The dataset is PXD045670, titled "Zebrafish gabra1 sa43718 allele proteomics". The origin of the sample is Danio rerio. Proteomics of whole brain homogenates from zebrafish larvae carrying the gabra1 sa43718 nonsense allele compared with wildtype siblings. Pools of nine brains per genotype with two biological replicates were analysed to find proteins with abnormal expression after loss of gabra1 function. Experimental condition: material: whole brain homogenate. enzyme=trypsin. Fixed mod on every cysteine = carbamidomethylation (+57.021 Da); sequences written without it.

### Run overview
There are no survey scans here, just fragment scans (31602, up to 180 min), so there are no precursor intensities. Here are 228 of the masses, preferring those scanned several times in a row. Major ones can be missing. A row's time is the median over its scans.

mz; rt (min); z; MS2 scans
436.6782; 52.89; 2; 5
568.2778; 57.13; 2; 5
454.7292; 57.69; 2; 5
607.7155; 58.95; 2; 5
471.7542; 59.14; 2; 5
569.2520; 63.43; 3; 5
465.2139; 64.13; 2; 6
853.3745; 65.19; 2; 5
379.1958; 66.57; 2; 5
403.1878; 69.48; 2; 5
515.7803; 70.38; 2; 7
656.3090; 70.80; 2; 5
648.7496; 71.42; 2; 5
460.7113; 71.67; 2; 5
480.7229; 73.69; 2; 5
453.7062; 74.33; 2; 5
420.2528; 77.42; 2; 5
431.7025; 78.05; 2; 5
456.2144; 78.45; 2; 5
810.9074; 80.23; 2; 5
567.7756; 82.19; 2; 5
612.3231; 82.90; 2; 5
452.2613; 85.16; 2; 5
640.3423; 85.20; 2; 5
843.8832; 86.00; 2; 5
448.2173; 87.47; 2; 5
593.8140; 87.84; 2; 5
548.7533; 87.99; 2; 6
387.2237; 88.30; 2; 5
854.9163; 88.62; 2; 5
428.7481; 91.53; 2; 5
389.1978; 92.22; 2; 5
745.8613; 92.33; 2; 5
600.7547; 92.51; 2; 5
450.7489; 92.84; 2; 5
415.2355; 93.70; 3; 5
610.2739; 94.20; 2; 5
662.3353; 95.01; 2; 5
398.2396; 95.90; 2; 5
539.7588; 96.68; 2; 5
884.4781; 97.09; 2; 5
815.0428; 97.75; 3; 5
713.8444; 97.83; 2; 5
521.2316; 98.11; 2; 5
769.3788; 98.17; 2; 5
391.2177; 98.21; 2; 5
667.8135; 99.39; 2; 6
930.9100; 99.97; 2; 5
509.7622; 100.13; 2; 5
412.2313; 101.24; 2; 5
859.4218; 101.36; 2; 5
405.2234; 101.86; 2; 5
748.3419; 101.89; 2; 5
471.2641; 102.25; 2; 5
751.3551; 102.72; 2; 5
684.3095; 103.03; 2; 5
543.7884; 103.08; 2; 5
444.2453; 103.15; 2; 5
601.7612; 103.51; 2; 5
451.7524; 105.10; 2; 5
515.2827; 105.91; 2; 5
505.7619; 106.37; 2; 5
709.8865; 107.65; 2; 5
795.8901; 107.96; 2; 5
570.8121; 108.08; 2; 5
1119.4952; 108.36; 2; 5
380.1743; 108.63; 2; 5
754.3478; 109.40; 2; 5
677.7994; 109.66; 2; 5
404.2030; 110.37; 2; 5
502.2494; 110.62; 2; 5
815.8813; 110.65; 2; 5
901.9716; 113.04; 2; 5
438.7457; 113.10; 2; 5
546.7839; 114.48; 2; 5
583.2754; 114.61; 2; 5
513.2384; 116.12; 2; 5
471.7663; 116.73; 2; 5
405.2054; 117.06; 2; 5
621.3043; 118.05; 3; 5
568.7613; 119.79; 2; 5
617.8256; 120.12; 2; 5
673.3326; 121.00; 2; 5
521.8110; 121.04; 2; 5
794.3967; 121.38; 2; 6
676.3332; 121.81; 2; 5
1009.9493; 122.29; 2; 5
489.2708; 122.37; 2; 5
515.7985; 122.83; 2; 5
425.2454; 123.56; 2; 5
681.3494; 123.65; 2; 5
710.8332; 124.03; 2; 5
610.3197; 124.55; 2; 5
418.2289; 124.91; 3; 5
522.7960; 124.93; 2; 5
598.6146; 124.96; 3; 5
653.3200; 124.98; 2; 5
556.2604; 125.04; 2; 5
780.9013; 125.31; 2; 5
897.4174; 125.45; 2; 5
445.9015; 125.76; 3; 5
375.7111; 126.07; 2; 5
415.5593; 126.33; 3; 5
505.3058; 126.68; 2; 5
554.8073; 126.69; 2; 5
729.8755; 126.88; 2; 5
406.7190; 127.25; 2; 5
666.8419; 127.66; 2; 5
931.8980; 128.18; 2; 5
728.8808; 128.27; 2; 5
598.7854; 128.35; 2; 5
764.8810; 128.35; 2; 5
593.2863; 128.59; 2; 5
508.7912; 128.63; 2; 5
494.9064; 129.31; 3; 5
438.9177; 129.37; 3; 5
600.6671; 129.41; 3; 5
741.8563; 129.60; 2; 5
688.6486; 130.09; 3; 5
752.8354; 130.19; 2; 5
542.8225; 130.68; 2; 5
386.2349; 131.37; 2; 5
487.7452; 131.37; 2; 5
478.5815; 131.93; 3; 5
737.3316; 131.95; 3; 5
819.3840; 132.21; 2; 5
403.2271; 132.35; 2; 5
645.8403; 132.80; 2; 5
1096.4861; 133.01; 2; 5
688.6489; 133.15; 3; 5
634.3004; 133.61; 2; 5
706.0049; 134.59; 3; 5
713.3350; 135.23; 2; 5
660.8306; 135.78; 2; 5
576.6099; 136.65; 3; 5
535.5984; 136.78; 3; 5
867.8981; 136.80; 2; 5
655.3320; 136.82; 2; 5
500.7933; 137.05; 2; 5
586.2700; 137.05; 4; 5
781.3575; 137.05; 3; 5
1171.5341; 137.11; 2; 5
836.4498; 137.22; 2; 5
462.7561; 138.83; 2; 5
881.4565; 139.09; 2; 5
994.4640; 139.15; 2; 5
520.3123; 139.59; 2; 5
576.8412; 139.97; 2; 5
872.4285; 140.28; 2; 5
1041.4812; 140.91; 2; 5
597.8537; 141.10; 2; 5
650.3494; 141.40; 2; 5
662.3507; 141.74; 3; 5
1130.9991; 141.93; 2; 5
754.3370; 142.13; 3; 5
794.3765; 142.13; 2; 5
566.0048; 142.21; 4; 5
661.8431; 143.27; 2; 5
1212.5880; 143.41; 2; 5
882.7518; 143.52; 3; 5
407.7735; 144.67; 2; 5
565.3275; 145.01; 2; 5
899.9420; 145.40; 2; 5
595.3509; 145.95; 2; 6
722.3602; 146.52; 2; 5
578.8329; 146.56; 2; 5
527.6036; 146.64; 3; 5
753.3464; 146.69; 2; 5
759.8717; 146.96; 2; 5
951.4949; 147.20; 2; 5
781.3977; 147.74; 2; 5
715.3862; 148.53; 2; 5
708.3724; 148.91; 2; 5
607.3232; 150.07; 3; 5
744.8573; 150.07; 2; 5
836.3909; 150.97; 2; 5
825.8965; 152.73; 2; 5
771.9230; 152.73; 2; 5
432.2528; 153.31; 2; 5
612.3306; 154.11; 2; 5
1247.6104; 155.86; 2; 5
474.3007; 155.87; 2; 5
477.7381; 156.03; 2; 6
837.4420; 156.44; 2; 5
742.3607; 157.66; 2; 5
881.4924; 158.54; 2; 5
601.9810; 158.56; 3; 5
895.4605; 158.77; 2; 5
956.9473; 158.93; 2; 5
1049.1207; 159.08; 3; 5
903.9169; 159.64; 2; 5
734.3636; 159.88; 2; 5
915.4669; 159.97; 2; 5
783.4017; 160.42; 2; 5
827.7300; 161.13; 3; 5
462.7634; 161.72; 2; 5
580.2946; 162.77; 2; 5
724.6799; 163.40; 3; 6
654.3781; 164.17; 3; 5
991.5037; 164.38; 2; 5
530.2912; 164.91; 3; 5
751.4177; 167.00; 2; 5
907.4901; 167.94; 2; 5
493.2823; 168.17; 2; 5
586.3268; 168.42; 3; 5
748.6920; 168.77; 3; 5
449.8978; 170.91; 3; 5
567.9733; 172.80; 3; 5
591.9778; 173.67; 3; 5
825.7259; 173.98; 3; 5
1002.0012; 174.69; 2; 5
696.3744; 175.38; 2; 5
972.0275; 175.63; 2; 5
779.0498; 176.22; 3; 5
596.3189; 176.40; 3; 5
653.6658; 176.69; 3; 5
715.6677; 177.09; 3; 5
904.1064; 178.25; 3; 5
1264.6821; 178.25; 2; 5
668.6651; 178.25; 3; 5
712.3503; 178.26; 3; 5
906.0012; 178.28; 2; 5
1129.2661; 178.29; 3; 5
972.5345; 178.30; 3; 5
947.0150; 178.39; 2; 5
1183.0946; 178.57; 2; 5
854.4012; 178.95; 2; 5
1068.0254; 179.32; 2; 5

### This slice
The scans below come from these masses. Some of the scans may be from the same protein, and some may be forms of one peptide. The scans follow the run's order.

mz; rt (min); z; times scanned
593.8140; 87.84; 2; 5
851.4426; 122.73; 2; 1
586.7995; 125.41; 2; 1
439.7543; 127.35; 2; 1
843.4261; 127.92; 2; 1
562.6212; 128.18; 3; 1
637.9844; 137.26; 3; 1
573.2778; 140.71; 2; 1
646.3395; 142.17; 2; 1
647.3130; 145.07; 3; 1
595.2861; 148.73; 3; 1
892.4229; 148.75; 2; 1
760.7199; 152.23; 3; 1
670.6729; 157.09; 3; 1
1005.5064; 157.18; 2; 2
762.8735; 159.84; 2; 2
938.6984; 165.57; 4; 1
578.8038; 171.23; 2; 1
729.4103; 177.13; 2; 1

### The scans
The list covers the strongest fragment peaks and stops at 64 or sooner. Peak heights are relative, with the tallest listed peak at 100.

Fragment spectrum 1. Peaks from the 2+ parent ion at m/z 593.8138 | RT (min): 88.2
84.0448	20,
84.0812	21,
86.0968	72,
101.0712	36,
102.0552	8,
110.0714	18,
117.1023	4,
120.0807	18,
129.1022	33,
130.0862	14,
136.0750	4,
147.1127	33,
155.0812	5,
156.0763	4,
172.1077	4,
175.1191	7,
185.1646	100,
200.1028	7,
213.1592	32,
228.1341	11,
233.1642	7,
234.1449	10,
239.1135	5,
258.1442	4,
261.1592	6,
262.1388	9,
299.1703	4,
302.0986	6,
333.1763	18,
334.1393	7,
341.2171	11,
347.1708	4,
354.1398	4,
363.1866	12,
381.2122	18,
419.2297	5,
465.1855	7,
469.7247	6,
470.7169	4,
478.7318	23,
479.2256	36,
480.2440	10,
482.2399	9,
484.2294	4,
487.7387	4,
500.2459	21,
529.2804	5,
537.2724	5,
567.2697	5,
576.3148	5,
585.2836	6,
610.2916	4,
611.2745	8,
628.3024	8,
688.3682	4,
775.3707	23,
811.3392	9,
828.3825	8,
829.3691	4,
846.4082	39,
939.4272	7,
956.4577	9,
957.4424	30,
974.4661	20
Annotated peaks: y1 147.1127; y2 262.1388; y3 363.1866; y4 500.2459; y5 628.3024; y6 775.3707; y7 846.4082; y8 974.4661; y8++ 487.7387; y9++ 537.2724; b2 213.1592; b3 341.2171; y1-H2O 129.1022; y1-NH3 130.0862; y4-H2O 482.2399; y5-H2O 610.2916; y5-NH3 611.2745; y8-H2O 956.4577; y8-NH3 957.4424; y8-H2O++ 478.7318; y8-NH3++ 479.2256; a2 185.1646; internal QA-CO 172.1077; internal QA 200.1028; internal VQ 228.1341; internal HT 239.1135; internal VQA 299.1703; internal QAF 347.1708; internal HTD 354.1398; internal AFQH 484.2294; Q-NH3 immonium 84.0448; K-NH3 immonium 84.0812; L/I immonium 86.0968; Q immonium 101.0712; H immonium 110.0714; F immonium 120.0807
Matches:
* LVQAFQHTDK	99%

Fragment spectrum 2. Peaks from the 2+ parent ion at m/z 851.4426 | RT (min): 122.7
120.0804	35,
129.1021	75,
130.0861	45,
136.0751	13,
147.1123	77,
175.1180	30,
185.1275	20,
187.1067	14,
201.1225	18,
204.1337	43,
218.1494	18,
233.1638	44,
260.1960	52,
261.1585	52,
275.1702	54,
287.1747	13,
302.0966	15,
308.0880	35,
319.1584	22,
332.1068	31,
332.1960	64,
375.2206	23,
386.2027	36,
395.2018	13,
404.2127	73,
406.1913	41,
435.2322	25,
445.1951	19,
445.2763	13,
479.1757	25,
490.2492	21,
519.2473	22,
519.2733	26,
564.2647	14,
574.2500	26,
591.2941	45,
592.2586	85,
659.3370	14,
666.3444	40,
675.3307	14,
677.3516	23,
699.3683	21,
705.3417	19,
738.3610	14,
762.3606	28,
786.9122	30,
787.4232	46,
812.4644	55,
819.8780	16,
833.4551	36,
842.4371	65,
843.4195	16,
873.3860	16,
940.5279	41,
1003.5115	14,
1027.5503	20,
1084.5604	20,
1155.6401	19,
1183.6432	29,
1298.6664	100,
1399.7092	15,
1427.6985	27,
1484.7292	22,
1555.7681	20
Annotated peaks: y1 147.1123; y2 218.1494; y3 275.1702; y4 404.2127; y5 519.2473; y7 675.3307; y8 762.3606; y10 1003.5115; y13++ 659.3370; y15++ 786.9122; b6 699.3683; b7 812.4644; b8 940.5279; b9 1027.5503; b10 1084.5604; b11 1183.6432; b12 1298.6664; b13 1427.6985; b14 1484.7292; b15 1555.7681; y1-H2O 129.1021; y1-NH3 130.0861; y2-NH3 201.1225; y4-H2O 386.2027; y9-NH3 873.3860; y14-NH3 1399.7092; b13-H2O++ 705.3417; a11 1155.6401; prec-H2O++ 842.4371; internal DEG 302.0966
Matches:
* ERVNSLIQSGVDEGAK	99%

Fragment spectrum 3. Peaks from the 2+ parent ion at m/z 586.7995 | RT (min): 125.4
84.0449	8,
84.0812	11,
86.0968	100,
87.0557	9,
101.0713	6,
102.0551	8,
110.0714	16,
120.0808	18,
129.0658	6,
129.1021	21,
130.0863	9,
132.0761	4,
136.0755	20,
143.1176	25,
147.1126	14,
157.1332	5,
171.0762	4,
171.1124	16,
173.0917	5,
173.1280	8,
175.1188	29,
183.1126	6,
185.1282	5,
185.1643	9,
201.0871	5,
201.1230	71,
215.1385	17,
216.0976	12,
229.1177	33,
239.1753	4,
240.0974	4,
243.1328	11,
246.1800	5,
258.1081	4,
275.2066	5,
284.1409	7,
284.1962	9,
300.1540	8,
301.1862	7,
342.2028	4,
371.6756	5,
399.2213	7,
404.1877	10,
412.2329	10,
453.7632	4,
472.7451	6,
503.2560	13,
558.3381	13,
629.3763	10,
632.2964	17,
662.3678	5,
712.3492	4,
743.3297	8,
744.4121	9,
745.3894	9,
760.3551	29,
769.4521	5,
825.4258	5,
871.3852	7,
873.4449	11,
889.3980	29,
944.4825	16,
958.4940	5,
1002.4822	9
Annotated peaks: y1 175.1188; y3 404.1877; y4 503.2560; y5 632.2964; y6 760.3551; y7 889.3980; y8 1002.4822; b2 171.1124; b3 284.1962; y6-NH3 743.3297; y6-H2O++ 371.6756; y7-H2O 871.3852; a2 143.1176; E-H2O immonium 84.0449; L/I immonium 86.0968; N immonium 87.0557; Q immonium 101.0713; E immonium 102.0551
Matches:
* GLLEQEVNDR	99%

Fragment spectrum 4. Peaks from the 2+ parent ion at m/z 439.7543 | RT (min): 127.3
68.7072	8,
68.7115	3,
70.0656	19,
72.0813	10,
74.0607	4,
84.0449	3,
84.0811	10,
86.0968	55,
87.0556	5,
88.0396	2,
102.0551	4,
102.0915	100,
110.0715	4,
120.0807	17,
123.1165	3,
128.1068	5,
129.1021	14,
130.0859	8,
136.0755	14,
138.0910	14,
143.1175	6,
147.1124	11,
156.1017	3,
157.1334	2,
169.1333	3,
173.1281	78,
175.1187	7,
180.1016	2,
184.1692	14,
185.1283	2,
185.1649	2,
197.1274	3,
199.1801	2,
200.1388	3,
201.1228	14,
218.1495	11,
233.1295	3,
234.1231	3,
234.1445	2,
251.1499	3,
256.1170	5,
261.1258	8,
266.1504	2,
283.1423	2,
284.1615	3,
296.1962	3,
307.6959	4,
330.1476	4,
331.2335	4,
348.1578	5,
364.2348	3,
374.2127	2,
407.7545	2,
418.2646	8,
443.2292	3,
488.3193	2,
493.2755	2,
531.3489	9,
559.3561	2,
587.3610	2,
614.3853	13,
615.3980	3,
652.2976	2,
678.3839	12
Annotated peaks: y1 147.1124; y2 218.1495; y3 331.2335; y4 418.2646; y5 531.3489; y6 678.3839; b2 201.1228; b3 348.1578; y1-H2O 129.1021; y1-NH3 130.0859; y2-H2O 200.1388; y6-CH4SO 614.3853; b3-CH4SO 284.1615; b3-H2O 330.1476; b4-H2O 443.2292; a2 173.1281; prec-CH4SO++ 407.7545; internal LM[Oxidation]L 374.2127; K-NH3 immonium 84.0811; L/I immonium 86.0968
Matches:
* SLM[Oxidation]LSIAK	99%

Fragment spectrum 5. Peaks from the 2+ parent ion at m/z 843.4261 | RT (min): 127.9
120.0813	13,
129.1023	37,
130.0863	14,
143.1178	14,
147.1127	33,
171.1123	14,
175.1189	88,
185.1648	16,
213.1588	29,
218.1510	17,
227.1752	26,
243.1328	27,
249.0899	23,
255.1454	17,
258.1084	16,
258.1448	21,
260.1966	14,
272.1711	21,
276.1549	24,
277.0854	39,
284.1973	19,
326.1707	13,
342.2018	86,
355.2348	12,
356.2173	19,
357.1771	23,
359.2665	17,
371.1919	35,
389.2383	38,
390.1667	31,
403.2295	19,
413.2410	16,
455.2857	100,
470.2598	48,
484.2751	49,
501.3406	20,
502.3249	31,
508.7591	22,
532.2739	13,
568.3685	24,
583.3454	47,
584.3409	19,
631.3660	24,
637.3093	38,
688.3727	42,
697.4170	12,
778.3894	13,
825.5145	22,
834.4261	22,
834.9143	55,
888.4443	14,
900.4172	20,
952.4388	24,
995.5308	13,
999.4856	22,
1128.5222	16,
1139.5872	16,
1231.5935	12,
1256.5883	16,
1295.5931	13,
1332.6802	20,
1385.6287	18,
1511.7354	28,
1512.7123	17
Relative to scan 3, the neutral mass is about 513.25 Da heavier. Shared peaks include that scan's b2, b3 and y1.
Annotated peaks: y1 175.1189; y3 403.2295; y4 532.2739; y5 688.3727; y8++ 508.7591; y10++ 637.3093; b2 171.1123; b3 284.1973; b4 413.2410; b13 1511.7354; y7-NH3 900.4172; y8-NH3 999.4856; y9-NH3 1128.5222; y10-NH3 1256.5883; y11-NH3 1385.6287; a2 143.1178; prec-H2O++ 834.4261; prec-NH3++ 834.9143; internal LLE 356.2173; internal QEV 357.1771; internal LEQ 371.1919; internal LLEQ 484.2751
Matches:
* GLLEQEVNDREVER	99%

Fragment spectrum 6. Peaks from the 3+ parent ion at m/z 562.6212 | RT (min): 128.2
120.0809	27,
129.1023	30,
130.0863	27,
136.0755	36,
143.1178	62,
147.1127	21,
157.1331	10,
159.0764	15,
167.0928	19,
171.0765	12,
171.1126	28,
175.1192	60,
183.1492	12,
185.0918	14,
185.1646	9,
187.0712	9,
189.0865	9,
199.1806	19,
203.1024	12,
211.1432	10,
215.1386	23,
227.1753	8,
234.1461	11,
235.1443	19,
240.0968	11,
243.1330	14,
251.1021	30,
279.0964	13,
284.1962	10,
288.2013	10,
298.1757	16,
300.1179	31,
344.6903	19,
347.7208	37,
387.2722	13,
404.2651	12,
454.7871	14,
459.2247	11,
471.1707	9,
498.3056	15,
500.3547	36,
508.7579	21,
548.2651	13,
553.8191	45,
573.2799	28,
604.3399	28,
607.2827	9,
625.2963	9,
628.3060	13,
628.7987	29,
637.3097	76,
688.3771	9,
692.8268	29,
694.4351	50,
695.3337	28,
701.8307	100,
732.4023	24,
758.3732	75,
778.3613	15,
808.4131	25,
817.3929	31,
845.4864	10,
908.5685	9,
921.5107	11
Same neutral mass as scan 5, at another charge and at about the same time. Recurring here: that scan's b2, b3, y1, y5, y8++ and y10++.
Annotated peaks: y1 175.1192; y5 688.3771; y5++ 344.6903; y7++ 459.2247; y8++ 508.7579; y9++ 573.2799; y10++ 637.3097; y11++ 701.8307; y12++ 758.3732; b2 171.1126; b3 284.1962; y10-H2O++ 628.3060; y10-NH3++ 628.7987; y11-H2O++ 692.8268; a2 143.1178
Matches:
* GLLEQEVNDREVER	99%

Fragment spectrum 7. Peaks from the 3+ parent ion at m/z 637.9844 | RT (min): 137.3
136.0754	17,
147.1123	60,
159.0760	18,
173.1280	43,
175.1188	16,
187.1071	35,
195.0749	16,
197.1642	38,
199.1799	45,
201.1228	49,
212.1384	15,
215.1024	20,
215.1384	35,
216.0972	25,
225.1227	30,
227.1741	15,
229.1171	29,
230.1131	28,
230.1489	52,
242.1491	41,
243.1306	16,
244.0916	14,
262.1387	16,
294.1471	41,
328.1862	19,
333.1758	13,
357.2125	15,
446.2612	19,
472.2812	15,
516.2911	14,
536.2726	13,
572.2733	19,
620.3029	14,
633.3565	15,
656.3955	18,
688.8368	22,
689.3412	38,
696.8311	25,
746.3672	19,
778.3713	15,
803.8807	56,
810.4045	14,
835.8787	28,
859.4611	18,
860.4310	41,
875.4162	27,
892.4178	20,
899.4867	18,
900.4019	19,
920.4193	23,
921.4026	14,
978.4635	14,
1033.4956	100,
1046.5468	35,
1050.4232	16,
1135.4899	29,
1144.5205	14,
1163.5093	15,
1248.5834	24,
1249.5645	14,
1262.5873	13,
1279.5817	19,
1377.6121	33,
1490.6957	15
Annotated peaks: y1 147.1123; y2 294.1471; y4 536.2726; y12++ 778.3713; y13++ 835.8787; y14++ 892.4178; b3 357.2125; b11++ 688.8368; y2-CH4SO 230.1489; y10-CH4SO 1279.5817; y12-CH4SO++ 746.3672; y13-CH4SO++ 803.8807; Y immonium 136.0754
Matches:
* KIDVIDEERYDLEM[Oxidation]K	90%
Probably mixed in: LQGTWNELADK (2+), giving b2 242.1491; y2 262.1387; y3 333.1758; y4 446.2612; y6 689.3412; y9 1033.4956

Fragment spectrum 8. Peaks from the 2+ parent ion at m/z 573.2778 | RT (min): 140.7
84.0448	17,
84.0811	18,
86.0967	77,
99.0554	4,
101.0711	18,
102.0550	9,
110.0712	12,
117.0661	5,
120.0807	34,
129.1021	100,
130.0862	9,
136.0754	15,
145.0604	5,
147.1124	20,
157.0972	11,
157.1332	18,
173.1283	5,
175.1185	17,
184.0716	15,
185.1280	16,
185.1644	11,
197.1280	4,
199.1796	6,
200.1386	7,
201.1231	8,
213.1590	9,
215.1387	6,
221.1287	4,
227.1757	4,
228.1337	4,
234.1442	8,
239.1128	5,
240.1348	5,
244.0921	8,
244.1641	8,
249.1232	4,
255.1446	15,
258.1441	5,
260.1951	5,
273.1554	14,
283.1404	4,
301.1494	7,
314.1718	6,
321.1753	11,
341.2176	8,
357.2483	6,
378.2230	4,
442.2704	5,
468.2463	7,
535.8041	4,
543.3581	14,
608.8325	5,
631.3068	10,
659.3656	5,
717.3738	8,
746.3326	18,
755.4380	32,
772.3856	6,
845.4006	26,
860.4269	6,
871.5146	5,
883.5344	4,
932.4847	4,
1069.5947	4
Annotated peaks: y1 147.1124; y2 234.1442; y3 321.1753; y4 468.2463; y5 631.3068; y6 746.3326; y7 845.4006; b2 145.0604; b4 301.1494; y1-H2O 129.1021; y1-NH3 130.0862; b3-H2O 184.0716; b4-H2O 283.1404; a2 117.0661; a4 273.1554; internal VVD 314.1718; K-NH3 immonium 84.0811; F immonium 120.0807; Y immonium 136.0754
Matches:
* GSGVVDYFSSK	99%
Probably mixed in: GVQDTFGEKPDGVLVR (3+), giving b2 157.0972; y1 175.1185; y5 543.3581; y7 755.4380; y8 883.5344; y10 1069.5947

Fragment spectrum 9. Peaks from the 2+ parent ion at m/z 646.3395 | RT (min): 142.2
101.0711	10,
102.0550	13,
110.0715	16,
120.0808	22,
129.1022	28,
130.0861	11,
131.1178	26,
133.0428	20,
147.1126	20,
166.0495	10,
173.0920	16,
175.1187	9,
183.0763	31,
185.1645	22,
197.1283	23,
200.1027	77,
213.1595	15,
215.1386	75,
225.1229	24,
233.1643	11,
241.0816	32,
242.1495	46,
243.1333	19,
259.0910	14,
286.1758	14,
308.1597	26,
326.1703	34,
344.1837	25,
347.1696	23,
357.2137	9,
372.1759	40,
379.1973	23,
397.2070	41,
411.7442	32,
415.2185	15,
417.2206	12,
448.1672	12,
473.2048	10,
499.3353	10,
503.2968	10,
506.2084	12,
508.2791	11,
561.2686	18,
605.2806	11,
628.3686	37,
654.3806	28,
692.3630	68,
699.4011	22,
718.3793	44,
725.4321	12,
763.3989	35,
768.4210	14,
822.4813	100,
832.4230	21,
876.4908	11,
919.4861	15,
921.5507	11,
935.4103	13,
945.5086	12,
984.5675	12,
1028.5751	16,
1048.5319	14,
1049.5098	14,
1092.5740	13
Annotated peaks: y1 147.1126; y6 718.3793; y7 832.4230; y8 945.5086; y9 1092.5740; b2 200.1027; b3 347.1696; y1-H2O 129.1022; y1-NH3 130.0861; y3-H2O 357.2137; y6-CH4SO 654.3806; y7-CH4SO 768.4210; y9-CH4SO 1028.5751; b2-NH3 183.0763; Q immonium 101.0711; E immonium 102.0550; F immonium 120.0808
Matches:
* AQFLNPM[Oxidation]VEVK	99%

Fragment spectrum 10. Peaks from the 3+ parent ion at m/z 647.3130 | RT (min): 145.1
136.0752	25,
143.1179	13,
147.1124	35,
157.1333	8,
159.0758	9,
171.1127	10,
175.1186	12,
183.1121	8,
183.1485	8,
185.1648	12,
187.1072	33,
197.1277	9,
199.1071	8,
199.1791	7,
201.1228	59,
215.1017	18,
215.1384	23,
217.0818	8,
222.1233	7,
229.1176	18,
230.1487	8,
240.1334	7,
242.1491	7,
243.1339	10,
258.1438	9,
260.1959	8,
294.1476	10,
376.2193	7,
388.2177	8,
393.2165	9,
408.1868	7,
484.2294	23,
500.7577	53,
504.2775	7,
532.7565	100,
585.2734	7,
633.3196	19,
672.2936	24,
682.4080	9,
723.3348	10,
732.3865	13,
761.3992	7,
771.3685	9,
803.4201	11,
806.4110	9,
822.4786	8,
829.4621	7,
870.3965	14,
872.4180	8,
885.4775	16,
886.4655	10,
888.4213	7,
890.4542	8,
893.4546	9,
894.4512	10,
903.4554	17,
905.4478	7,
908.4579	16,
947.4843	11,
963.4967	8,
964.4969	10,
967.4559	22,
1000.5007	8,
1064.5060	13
Annotated peaks: y1 147.1124; y3 376.2193; y4 504.2775; y5 633.3196; y6 732.3865; y7 803.4201; y8 890.4542; y9 947.4843; y2-NH3 258.1438; y7-H2O++ 393.2165; b6-H2O 585.2734
Matches:
* EAVM[Oxidation]GVENFGSAVEQTQK	90%
Probably mixed in: DIPPFSQDVM[Oxidation]K (2+), giving b2 229.1176; y2 294.1476; y6 723.3348; y7 870.3965; y8 967.4559; y9 1064.5060

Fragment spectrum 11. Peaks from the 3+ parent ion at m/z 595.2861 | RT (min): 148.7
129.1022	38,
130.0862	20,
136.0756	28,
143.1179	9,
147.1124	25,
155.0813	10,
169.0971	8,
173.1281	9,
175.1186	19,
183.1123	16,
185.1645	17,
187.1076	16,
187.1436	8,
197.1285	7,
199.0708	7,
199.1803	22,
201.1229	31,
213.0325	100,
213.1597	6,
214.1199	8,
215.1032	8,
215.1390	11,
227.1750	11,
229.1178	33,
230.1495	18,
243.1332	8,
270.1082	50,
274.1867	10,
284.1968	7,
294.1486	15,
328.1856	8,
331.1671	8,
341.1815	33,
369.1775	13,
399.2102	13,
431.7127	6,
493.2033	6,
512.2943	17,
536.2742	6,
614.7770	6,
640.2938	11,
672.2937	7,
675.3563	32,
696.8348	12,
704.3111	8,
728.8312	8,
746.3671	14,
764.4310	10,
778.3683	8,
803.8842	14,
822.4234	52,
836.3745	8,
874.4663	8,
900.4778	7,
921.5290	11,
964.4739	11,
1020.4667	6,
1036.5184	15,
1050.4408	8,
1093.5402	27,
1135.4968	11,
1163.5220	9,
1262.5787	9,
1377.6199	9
Relative to scan 7, this peptide measures about 128.09 Da lighter. Recurring here: scan 7's y1, y2, y4 and y12++. Shifted by that mass: that scan's b3 to 229.1178 (b2 here).
Annotated peaks: y1 147.1124; y2 294.1486; y4 536.2742; y9++ 614.7770; y10++ 672.2937; y11++ 728.8312; y12++ 778.3683; b2 229.1178; b3 328.1856; y1-H2O 129.1022; y1-NH3 130.0862; y2-CH4SO 230.1495; y10-CH4SO++ 640.2938; y11-CH4SO++ 696.8348; y12-CH4SO++ 746.3671; a2 201.1229; Y immonium 136.0756
Matches:
* IDVIDEERYDLEM[Oxidation]K	99%

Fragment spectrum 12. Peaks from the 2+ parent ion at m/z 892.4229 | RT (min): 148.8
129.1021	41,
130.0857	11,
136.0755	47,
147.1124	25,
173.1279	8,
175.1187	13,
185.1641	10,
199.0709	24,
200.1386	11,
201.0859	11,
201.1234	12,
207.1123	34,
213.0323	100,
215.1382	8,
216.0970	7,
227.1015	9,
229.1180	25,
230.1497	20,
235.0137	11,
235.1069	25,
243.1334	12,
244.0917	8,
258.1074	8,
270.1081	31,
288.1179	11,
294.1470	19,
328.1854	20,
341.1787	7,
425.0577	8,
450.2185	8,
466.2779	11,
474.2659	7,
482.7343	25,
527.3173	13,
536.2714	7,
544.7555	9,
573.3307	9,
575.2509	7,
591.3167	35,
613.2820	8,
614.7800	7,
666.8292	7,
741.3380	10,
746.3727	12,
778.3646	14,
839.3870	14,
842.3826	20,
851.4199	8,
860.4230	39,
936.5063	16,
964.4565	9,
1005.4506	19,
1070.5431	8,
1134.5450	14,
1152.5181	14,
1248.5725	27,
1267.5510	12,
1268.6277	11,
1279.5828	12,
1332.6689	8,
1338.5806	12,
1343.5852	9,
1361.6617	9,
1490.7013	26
Same neutral mass as scan 11, in a different charge state and at about the same time. Recurring here: that scan's b2, b3, y1, y2, y4, y9++ and y12++.
Annotated peaks: y1 147.1124; y2 294.1470; y4 536.2714; y9++ 614.7800; y10 1343.5852; y12++ 778.3646; b2 229.1180; b3 328.1854; b10 1248.5725; b11 1361.6617; b12 1490.7013; y1-H2O 129.1021; y1-NH3 130.0857; y2-CH4SO 230.1497; y10-CH4SO 1279.5828; y12-CH4SO++ 746.3727; a2 201.1234; prec-CH4SO++ 860.4230; Y immonium 136.0755
Matches:
* IDVIDEERYDLEM[Oxidation]K	99%

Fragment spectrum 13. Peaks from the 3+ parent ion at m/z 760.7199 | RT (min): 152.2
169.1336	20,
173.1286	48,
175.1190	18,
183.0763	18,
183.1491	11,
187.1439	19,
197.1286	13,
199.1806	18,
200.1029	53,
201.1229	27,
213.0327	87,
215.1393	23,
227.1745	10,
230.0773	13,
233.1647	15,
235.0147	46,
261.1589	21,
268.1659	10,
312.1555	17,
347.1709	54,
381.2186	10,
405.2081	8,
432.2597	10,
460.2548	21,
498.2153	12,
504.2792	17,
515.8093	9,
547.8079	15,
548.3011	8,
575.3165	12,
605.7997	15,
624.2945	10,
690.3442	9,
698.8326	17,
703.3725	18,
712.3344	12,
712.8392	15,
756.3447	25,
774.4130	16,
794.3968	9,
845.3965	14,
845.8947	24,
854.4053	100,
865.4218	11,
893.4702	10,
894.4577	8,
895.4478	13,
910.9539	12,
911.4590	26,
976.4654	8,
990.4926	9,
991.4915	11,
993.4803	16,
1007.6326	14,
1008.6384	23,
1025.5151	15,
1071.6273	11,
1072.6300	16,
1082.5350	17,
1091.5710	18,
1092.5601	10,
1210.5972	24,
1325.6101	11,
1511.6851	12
Annotated peaks: y1 175.1190; y4 504.2792; y5 575.3165; y6 703.3725; y7 774.4130; y9 1025.5151; y11 1210.5972; y11++ 605.7997; y12 1325.6101; y13++ 698.8326; y14 1511.6851; y14++ 756.3447; y16++ 854.4053; y17++ 910.9539; b2 200.1029; b3 347.1709; b4 460.2548; y16-H2O++ 845.3965; y16-NH3++ 845.8947; b2-NH3 183.0763; a4 432.2597; internal PV-CO 169.1336; internal SL-CO 173.1286; internal PV 197.1286; internal LI-CO 199.1806; internal SL 201.1229; internal LI 227.1745; internal FL-CO 233.1647; internal FL 261.1589; internal PVD 312.1555; y17++ isotope 911.4590
Matches:
* AQFLIPVDADGQNHAQASLER	99%
Probably mixed in: TIIITSDVTKDPVTGLSSTSSR (3+), giving b2 215.1393; y6 624.2945; y8 794.3968; y9 895.4478; b10 1072.6300; y11 1091.5710

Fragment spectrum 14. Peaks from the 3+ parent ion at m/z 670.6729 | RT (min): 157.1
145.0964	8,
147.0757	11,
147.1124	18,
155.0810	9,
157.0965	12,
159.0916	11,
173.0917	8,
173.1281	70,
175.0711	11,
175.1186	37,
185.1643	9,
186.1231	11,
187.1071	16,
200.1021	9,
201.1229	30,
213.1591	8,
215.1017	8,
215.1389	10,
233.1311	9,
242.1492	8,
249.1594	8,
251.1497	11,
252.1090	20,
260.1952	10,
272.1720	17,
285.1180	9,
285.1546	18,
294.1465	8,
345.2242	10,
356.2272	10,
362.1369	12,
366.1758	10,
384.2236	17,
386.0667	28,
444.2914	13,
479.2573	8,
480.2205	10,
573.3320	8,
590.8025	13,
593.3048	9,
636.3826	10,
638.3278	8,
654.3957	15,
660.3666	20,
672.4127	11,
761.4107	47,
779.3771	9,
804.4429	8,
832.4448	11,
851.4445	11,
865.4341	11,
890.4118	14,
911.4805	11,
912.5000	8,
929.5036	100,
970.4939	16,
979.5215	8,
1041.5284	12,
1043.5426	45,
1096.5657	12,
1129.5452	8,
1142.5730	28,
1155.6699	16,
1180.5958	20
Annotated peaks: y1 175.1186; y3 345.2242; y4 444.2914; y5 573.3320; y6 660.3666; y7 761.4107; y8 832.4448; y9 929.5036; y10 1043.5426; y11 1180.5958; y11++ 590.8025; b2 175.0711; y9-H2O 911.4805; b3-H2O 285.1180; a2 147.0757; internal DIH 366.1758; internal LDIH 479.2573; internal DIHN 480.2205; W immonium 159.0916
Matches:
* SSQWLDIHNPATSEVIGR	99%

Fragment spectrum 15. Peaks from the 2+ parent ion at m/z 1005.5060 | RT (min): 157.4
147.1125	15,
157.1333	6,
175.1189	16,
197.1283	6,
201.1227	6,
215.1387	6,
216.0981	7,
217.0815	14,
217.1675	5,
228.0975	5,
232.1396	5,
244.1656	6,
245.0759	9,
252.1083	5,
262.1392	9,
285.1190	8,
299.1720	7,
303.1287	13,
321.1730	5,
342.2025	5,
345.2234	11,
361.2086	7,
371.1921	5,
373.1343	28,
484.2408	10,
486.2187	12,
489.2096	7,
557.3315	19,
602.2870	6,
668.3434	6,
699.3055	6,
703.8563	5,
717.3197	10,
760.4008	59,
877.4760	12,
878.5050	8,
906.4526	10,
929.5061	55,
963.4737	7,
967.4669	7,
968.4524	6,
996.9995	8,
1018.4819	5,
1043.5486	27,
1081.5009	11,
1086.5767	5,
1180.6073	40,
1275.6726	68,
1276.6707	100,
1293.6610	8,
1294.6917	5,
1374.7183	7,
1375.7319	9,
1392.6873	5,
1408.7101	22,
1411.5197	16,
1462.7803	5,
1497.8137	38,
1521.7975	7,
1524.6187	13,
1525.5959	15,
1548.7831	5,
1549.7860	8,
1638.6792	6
Same neutral mass as scan 14, at another charge and at about the same time. The peaks in common include that scan's y1, y3, y9, y10 and y11.
Annotated peaks: y1 175.1189; y2 232.1396; y3 345.2234; y9 929.5061; y10 1043.5486; y11 1180.6073; y13 1408.7101; y14 1521.7975; b3 303.1287; b4 489.2096; b5 602.2870; b6 717.3197; b8 967.4669; b9 1081.5009; y12-H2O 1275.6726; y12-NH3 1276.6707; b3-H2O 285.1190; b6-H2O 699.3055; prec-NH3++ 996.9995; internal SQ 216.0981; internal SE 217.0815; internal HN 252.1083; internal LDI 342.2025; internal PATSE 486.2187
Matches:
* SSQWLDIHNPATSEVIGR	99%

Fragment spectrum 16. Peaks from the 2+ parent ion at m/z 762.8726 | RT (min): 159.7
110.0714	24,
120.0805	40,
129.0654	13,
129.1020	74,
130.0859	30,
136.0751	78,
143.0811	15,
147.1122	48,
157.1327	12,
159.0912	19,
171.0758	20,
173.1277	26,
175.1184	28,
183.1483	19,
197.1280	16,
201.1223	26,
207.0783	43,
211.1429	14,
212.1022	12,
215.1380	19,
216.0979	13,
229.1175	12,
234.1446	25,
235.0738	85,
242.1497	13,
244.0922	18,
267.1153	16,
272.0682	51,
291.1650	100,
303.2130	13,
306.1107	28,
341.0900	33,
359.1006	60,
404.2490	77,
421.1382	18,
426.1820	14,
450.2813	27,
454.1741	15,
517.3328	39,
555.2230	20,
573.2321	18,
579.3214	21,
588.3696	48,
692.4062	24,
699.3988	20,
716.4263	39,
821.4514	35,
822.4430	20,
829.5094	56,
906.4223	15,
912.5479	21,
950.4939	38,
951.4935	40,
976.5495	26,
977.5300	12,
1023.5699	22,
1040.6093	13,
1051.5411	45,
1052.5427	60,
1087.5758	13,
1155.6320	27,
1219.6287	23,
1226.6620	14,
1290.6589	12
Annotated peaks: y1 147.1122; y2 234.1446; y3 291.1650; y4 404.2490; y5 517.3328; y6 588.3696; y7 716.4263; y8 829.5094; y9 976.5495; y11 1219.6287; y12 1290.6589; b2 235.0738; b3 306.1107; b4 421.1382; y1-H2O 129.1020; y1-NH3 130.0859; y7-NH3 699.3988; y9-CH4SO 912.5479; y10-CH4SO 1040.6093; y10-NH3 1087.5758; y11-CH4SO 1155.6320; y12-CH4SO 1226.6620; b2-CH4SO 171.0758; a2 207.0783
Matches:
* M[Oxidation]SADQM[Oxidation]LQALLGSK	99%

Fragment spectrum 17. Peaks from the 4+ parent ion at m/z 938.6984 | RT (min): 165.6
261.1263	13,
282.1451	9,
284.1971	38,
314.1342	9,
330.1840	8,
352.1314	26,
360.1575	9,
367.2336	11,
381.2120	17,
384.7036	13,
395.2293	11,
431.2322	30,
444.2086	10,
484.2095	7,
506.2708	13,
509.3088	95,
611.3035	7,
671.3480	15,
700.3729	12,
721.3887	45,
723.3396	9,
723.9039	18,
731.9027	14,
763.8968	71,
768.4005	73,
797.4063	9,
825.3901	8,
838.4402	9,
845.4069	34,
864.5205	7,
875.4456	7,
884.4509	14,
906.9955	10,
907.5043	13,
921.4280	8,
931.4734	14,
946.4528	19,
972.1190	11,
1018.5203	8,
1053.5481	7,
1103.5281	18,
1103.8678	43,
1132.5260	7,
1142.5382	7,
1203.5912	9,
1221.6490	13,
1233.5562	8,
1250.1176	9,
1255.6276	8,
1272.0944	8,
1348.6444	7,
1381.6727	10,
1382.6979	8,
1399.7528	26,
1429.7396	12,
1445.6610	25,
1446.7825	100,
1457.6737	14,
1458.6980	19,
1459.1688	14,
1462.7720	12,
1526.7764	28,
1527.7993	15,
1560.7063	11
Annotated peaks: no assignments
Matches: none found
Several fragments fit a peptide of similar m/z: VALM[Oxidation]PQEEVELLPPAPK (2+), giving b3 284.1971; b4 431.2322; y5 509.3088; y8 864.5205; b10 1142.5382; b11 1255.6276; y13 1446.7825

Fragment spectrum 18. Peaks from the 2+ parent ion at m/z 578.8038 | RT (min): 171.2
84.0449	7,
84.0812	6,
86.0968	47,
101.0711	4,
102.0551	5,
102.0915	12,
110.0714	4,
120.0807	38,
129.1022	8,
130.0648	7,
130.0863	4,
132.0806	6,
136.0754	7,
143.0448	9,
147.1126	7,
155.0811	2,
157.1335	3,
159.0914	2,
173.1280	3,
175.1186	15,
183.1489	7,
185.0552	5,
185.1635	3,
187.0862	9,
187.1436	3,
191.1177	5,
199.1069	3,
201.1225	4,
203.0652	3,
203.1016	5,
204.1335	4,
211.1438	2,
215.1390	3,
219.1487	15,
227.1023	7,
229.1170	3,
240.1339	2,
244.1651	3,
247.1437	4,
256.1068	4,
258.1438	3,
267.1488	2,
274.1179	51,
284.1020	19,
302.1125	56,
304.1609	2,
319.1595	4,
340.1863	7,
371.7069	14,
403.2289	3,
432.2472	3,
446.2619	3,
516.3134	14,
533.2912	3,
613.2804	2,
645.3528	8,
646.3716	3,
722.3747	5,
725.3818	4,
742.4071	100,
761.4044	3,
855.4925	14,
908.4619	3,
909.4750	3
Annotated peaks: y1 175.1186; y2 304.1609; y3 403.2289; y4 516.3134; y5 645.3528; y6 742.4071; y6++ 371.7069; y7 855.4925; b2 302.1125; y6-NH3 725.3818; b2-H2O 284.1020; a2 274.1179; internal LP-CO 183.1489; internal PE-CO 199.1069; internal VE-CO 201.1225; internal LP 211.1438; internal PE 227.1023; internal VE 229.1170; internal LPE 340.1863; E-H2O immonium 84.0449; L/I immonium 86.0968; E immonium 102.0551; W immonium 159.0914
Matches:
* DWLPELVER	99%
Probably mixed in: VFFDITIDGK (2+), giving y1 147.1126; y2 204.1335; b2 247.1437; y3 319.1595; y4 432.2472; y5 533.2912; y6 646.3716; y7 761.4044

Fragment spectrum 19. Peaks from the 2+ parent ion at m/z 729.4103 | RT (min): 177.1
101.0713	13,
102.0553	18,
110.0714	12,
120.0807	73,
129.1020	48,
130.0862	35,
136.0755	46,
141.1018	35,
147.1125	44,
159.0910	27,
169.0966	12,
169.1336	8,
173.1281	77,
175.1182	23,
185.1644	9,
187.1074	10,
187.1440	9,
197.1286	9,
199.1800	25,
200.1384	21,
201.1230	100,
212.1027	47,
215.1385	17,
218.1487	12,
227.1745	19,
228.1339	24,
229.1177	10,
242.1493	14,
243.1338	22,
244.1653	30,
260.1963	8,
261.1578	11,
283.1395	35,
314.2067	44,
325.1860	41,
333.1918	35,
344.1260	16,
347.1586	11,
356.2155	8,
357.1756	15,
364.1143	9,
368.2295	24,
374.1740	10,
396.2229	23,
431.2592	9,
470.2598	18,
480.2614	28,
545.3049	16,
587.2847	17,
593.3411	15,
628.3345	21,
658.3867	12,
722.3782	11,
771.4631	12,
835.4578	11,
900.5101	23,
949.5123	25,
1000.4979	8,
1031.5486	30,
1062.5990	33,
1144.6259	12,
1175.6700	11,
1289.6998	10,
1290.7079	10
Annotated peaks: y1 147.1125; y2 333.1918; y3 480.2614; y4 593.3411; y5 722.3782; y6 835.4578; y7 949.5123; y8 1062.5990; y9 1175.6700; y10 1289.6998; b2 169.0966; b3 283.1395; b4 396.2229; y1-H2O 129.1020; y1-NH3 130.0862; a2 141.1018; a4 368.2295; internal PNL 325.1860; internal IEL 356.2155; internal NIE 357.1756; internal LNIE 470.2598; E immonium 102.0553; F immonium 120.0807; W immonium 159.0910; y10 isotope 1290.7079
Matches:
* APNLLNIELFWK	99%
Probably mixed in: TVLIMELINNVAK (2+), giving b2 201.1230; y2 218.1487; b3 314.2067; y4 431.2592; y5 545.3049; y6 658.3867; y8 900.5101; y9 1031.5486

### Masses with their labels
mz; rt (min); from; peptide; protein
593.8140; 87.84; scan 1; LVQAFQHTDK; prdx2
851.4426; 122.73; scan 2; ERVNSLIQSGVDEGAK; aldh6a1
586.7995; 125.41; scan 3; GLLEQEVNDR; tnni2a.1
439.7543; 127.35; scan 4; SLM[Oxidation]LSIAK; tnni2a.1
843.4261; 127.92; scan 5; GLLEQEVNDREVER; tnni2a.1
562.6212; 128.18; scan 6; GLLEQEVNDREVER; tnni2a.1
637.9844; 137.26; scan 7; KIDVIDEERYDLEM[Oxidation]K; tnni2a.1
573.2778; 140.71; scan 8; GSGVVDYFSSK; sae1
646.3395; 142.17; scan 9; AQFLNPM[Oxidation]VEVK; sae1
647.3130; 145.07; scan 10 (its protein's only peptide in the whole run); EAVM[Oxidation]GVENFGSAVEQTQK; si:ch73-347e22.8 (rests on one peptide)
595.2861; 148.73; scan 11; IDVIDEERYDLEM[Oxidation]K; tnni2a.1
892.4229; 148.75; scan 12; IDVIDEERYDLEM[Oxidation]K; tnni2a.1
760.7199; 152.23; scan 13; AQFLIPVDADGQNHAQASLER; sae1
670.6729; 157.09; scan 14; SSQWLDIHNPATSEVIGR; aldh6a1
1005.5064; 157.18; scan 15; SSQWLDIHNPATSEVIGR; aldh6a1
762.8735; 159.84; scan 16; M[Oxidation]SADQM[Oxidation]LQALLGSK; tnni2a.1
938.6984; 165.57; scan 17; unknown; -
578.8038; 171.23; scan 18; DWLPELVER; aldh6a1
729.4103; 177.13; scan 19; APNLLNIELFWK; ndrg2

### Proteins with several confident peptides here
- Scans 2, 14, 15 and 18: 3 peptides of Methylmalonate-semialdehyde/malonate-semialdehyde dehydrogenase [acylating], mitochondrial (aldh6a1, Q6DHT4). These scans cover residues 43-60, 321-329 and 355-370 of its 525 residues.
- Scans 3, 4, 5, 6, 7, 11, 12 and 16: 6 peptides of Troponin I type 2a (Skeletal, fast), tandem duplicate 1 isoform X1 (tnni2a.1, A0AC58IV62). These scans cover residues 16-37, 67-81 and 113-126 of its 178 residues.
- Scans 8, 9 and 13: 3 peptides of SUMO-activating enzyme subunit 1 (sae1, Q6IQS6). These scans cover residues 79-110 and 338-348 of its 348 residues.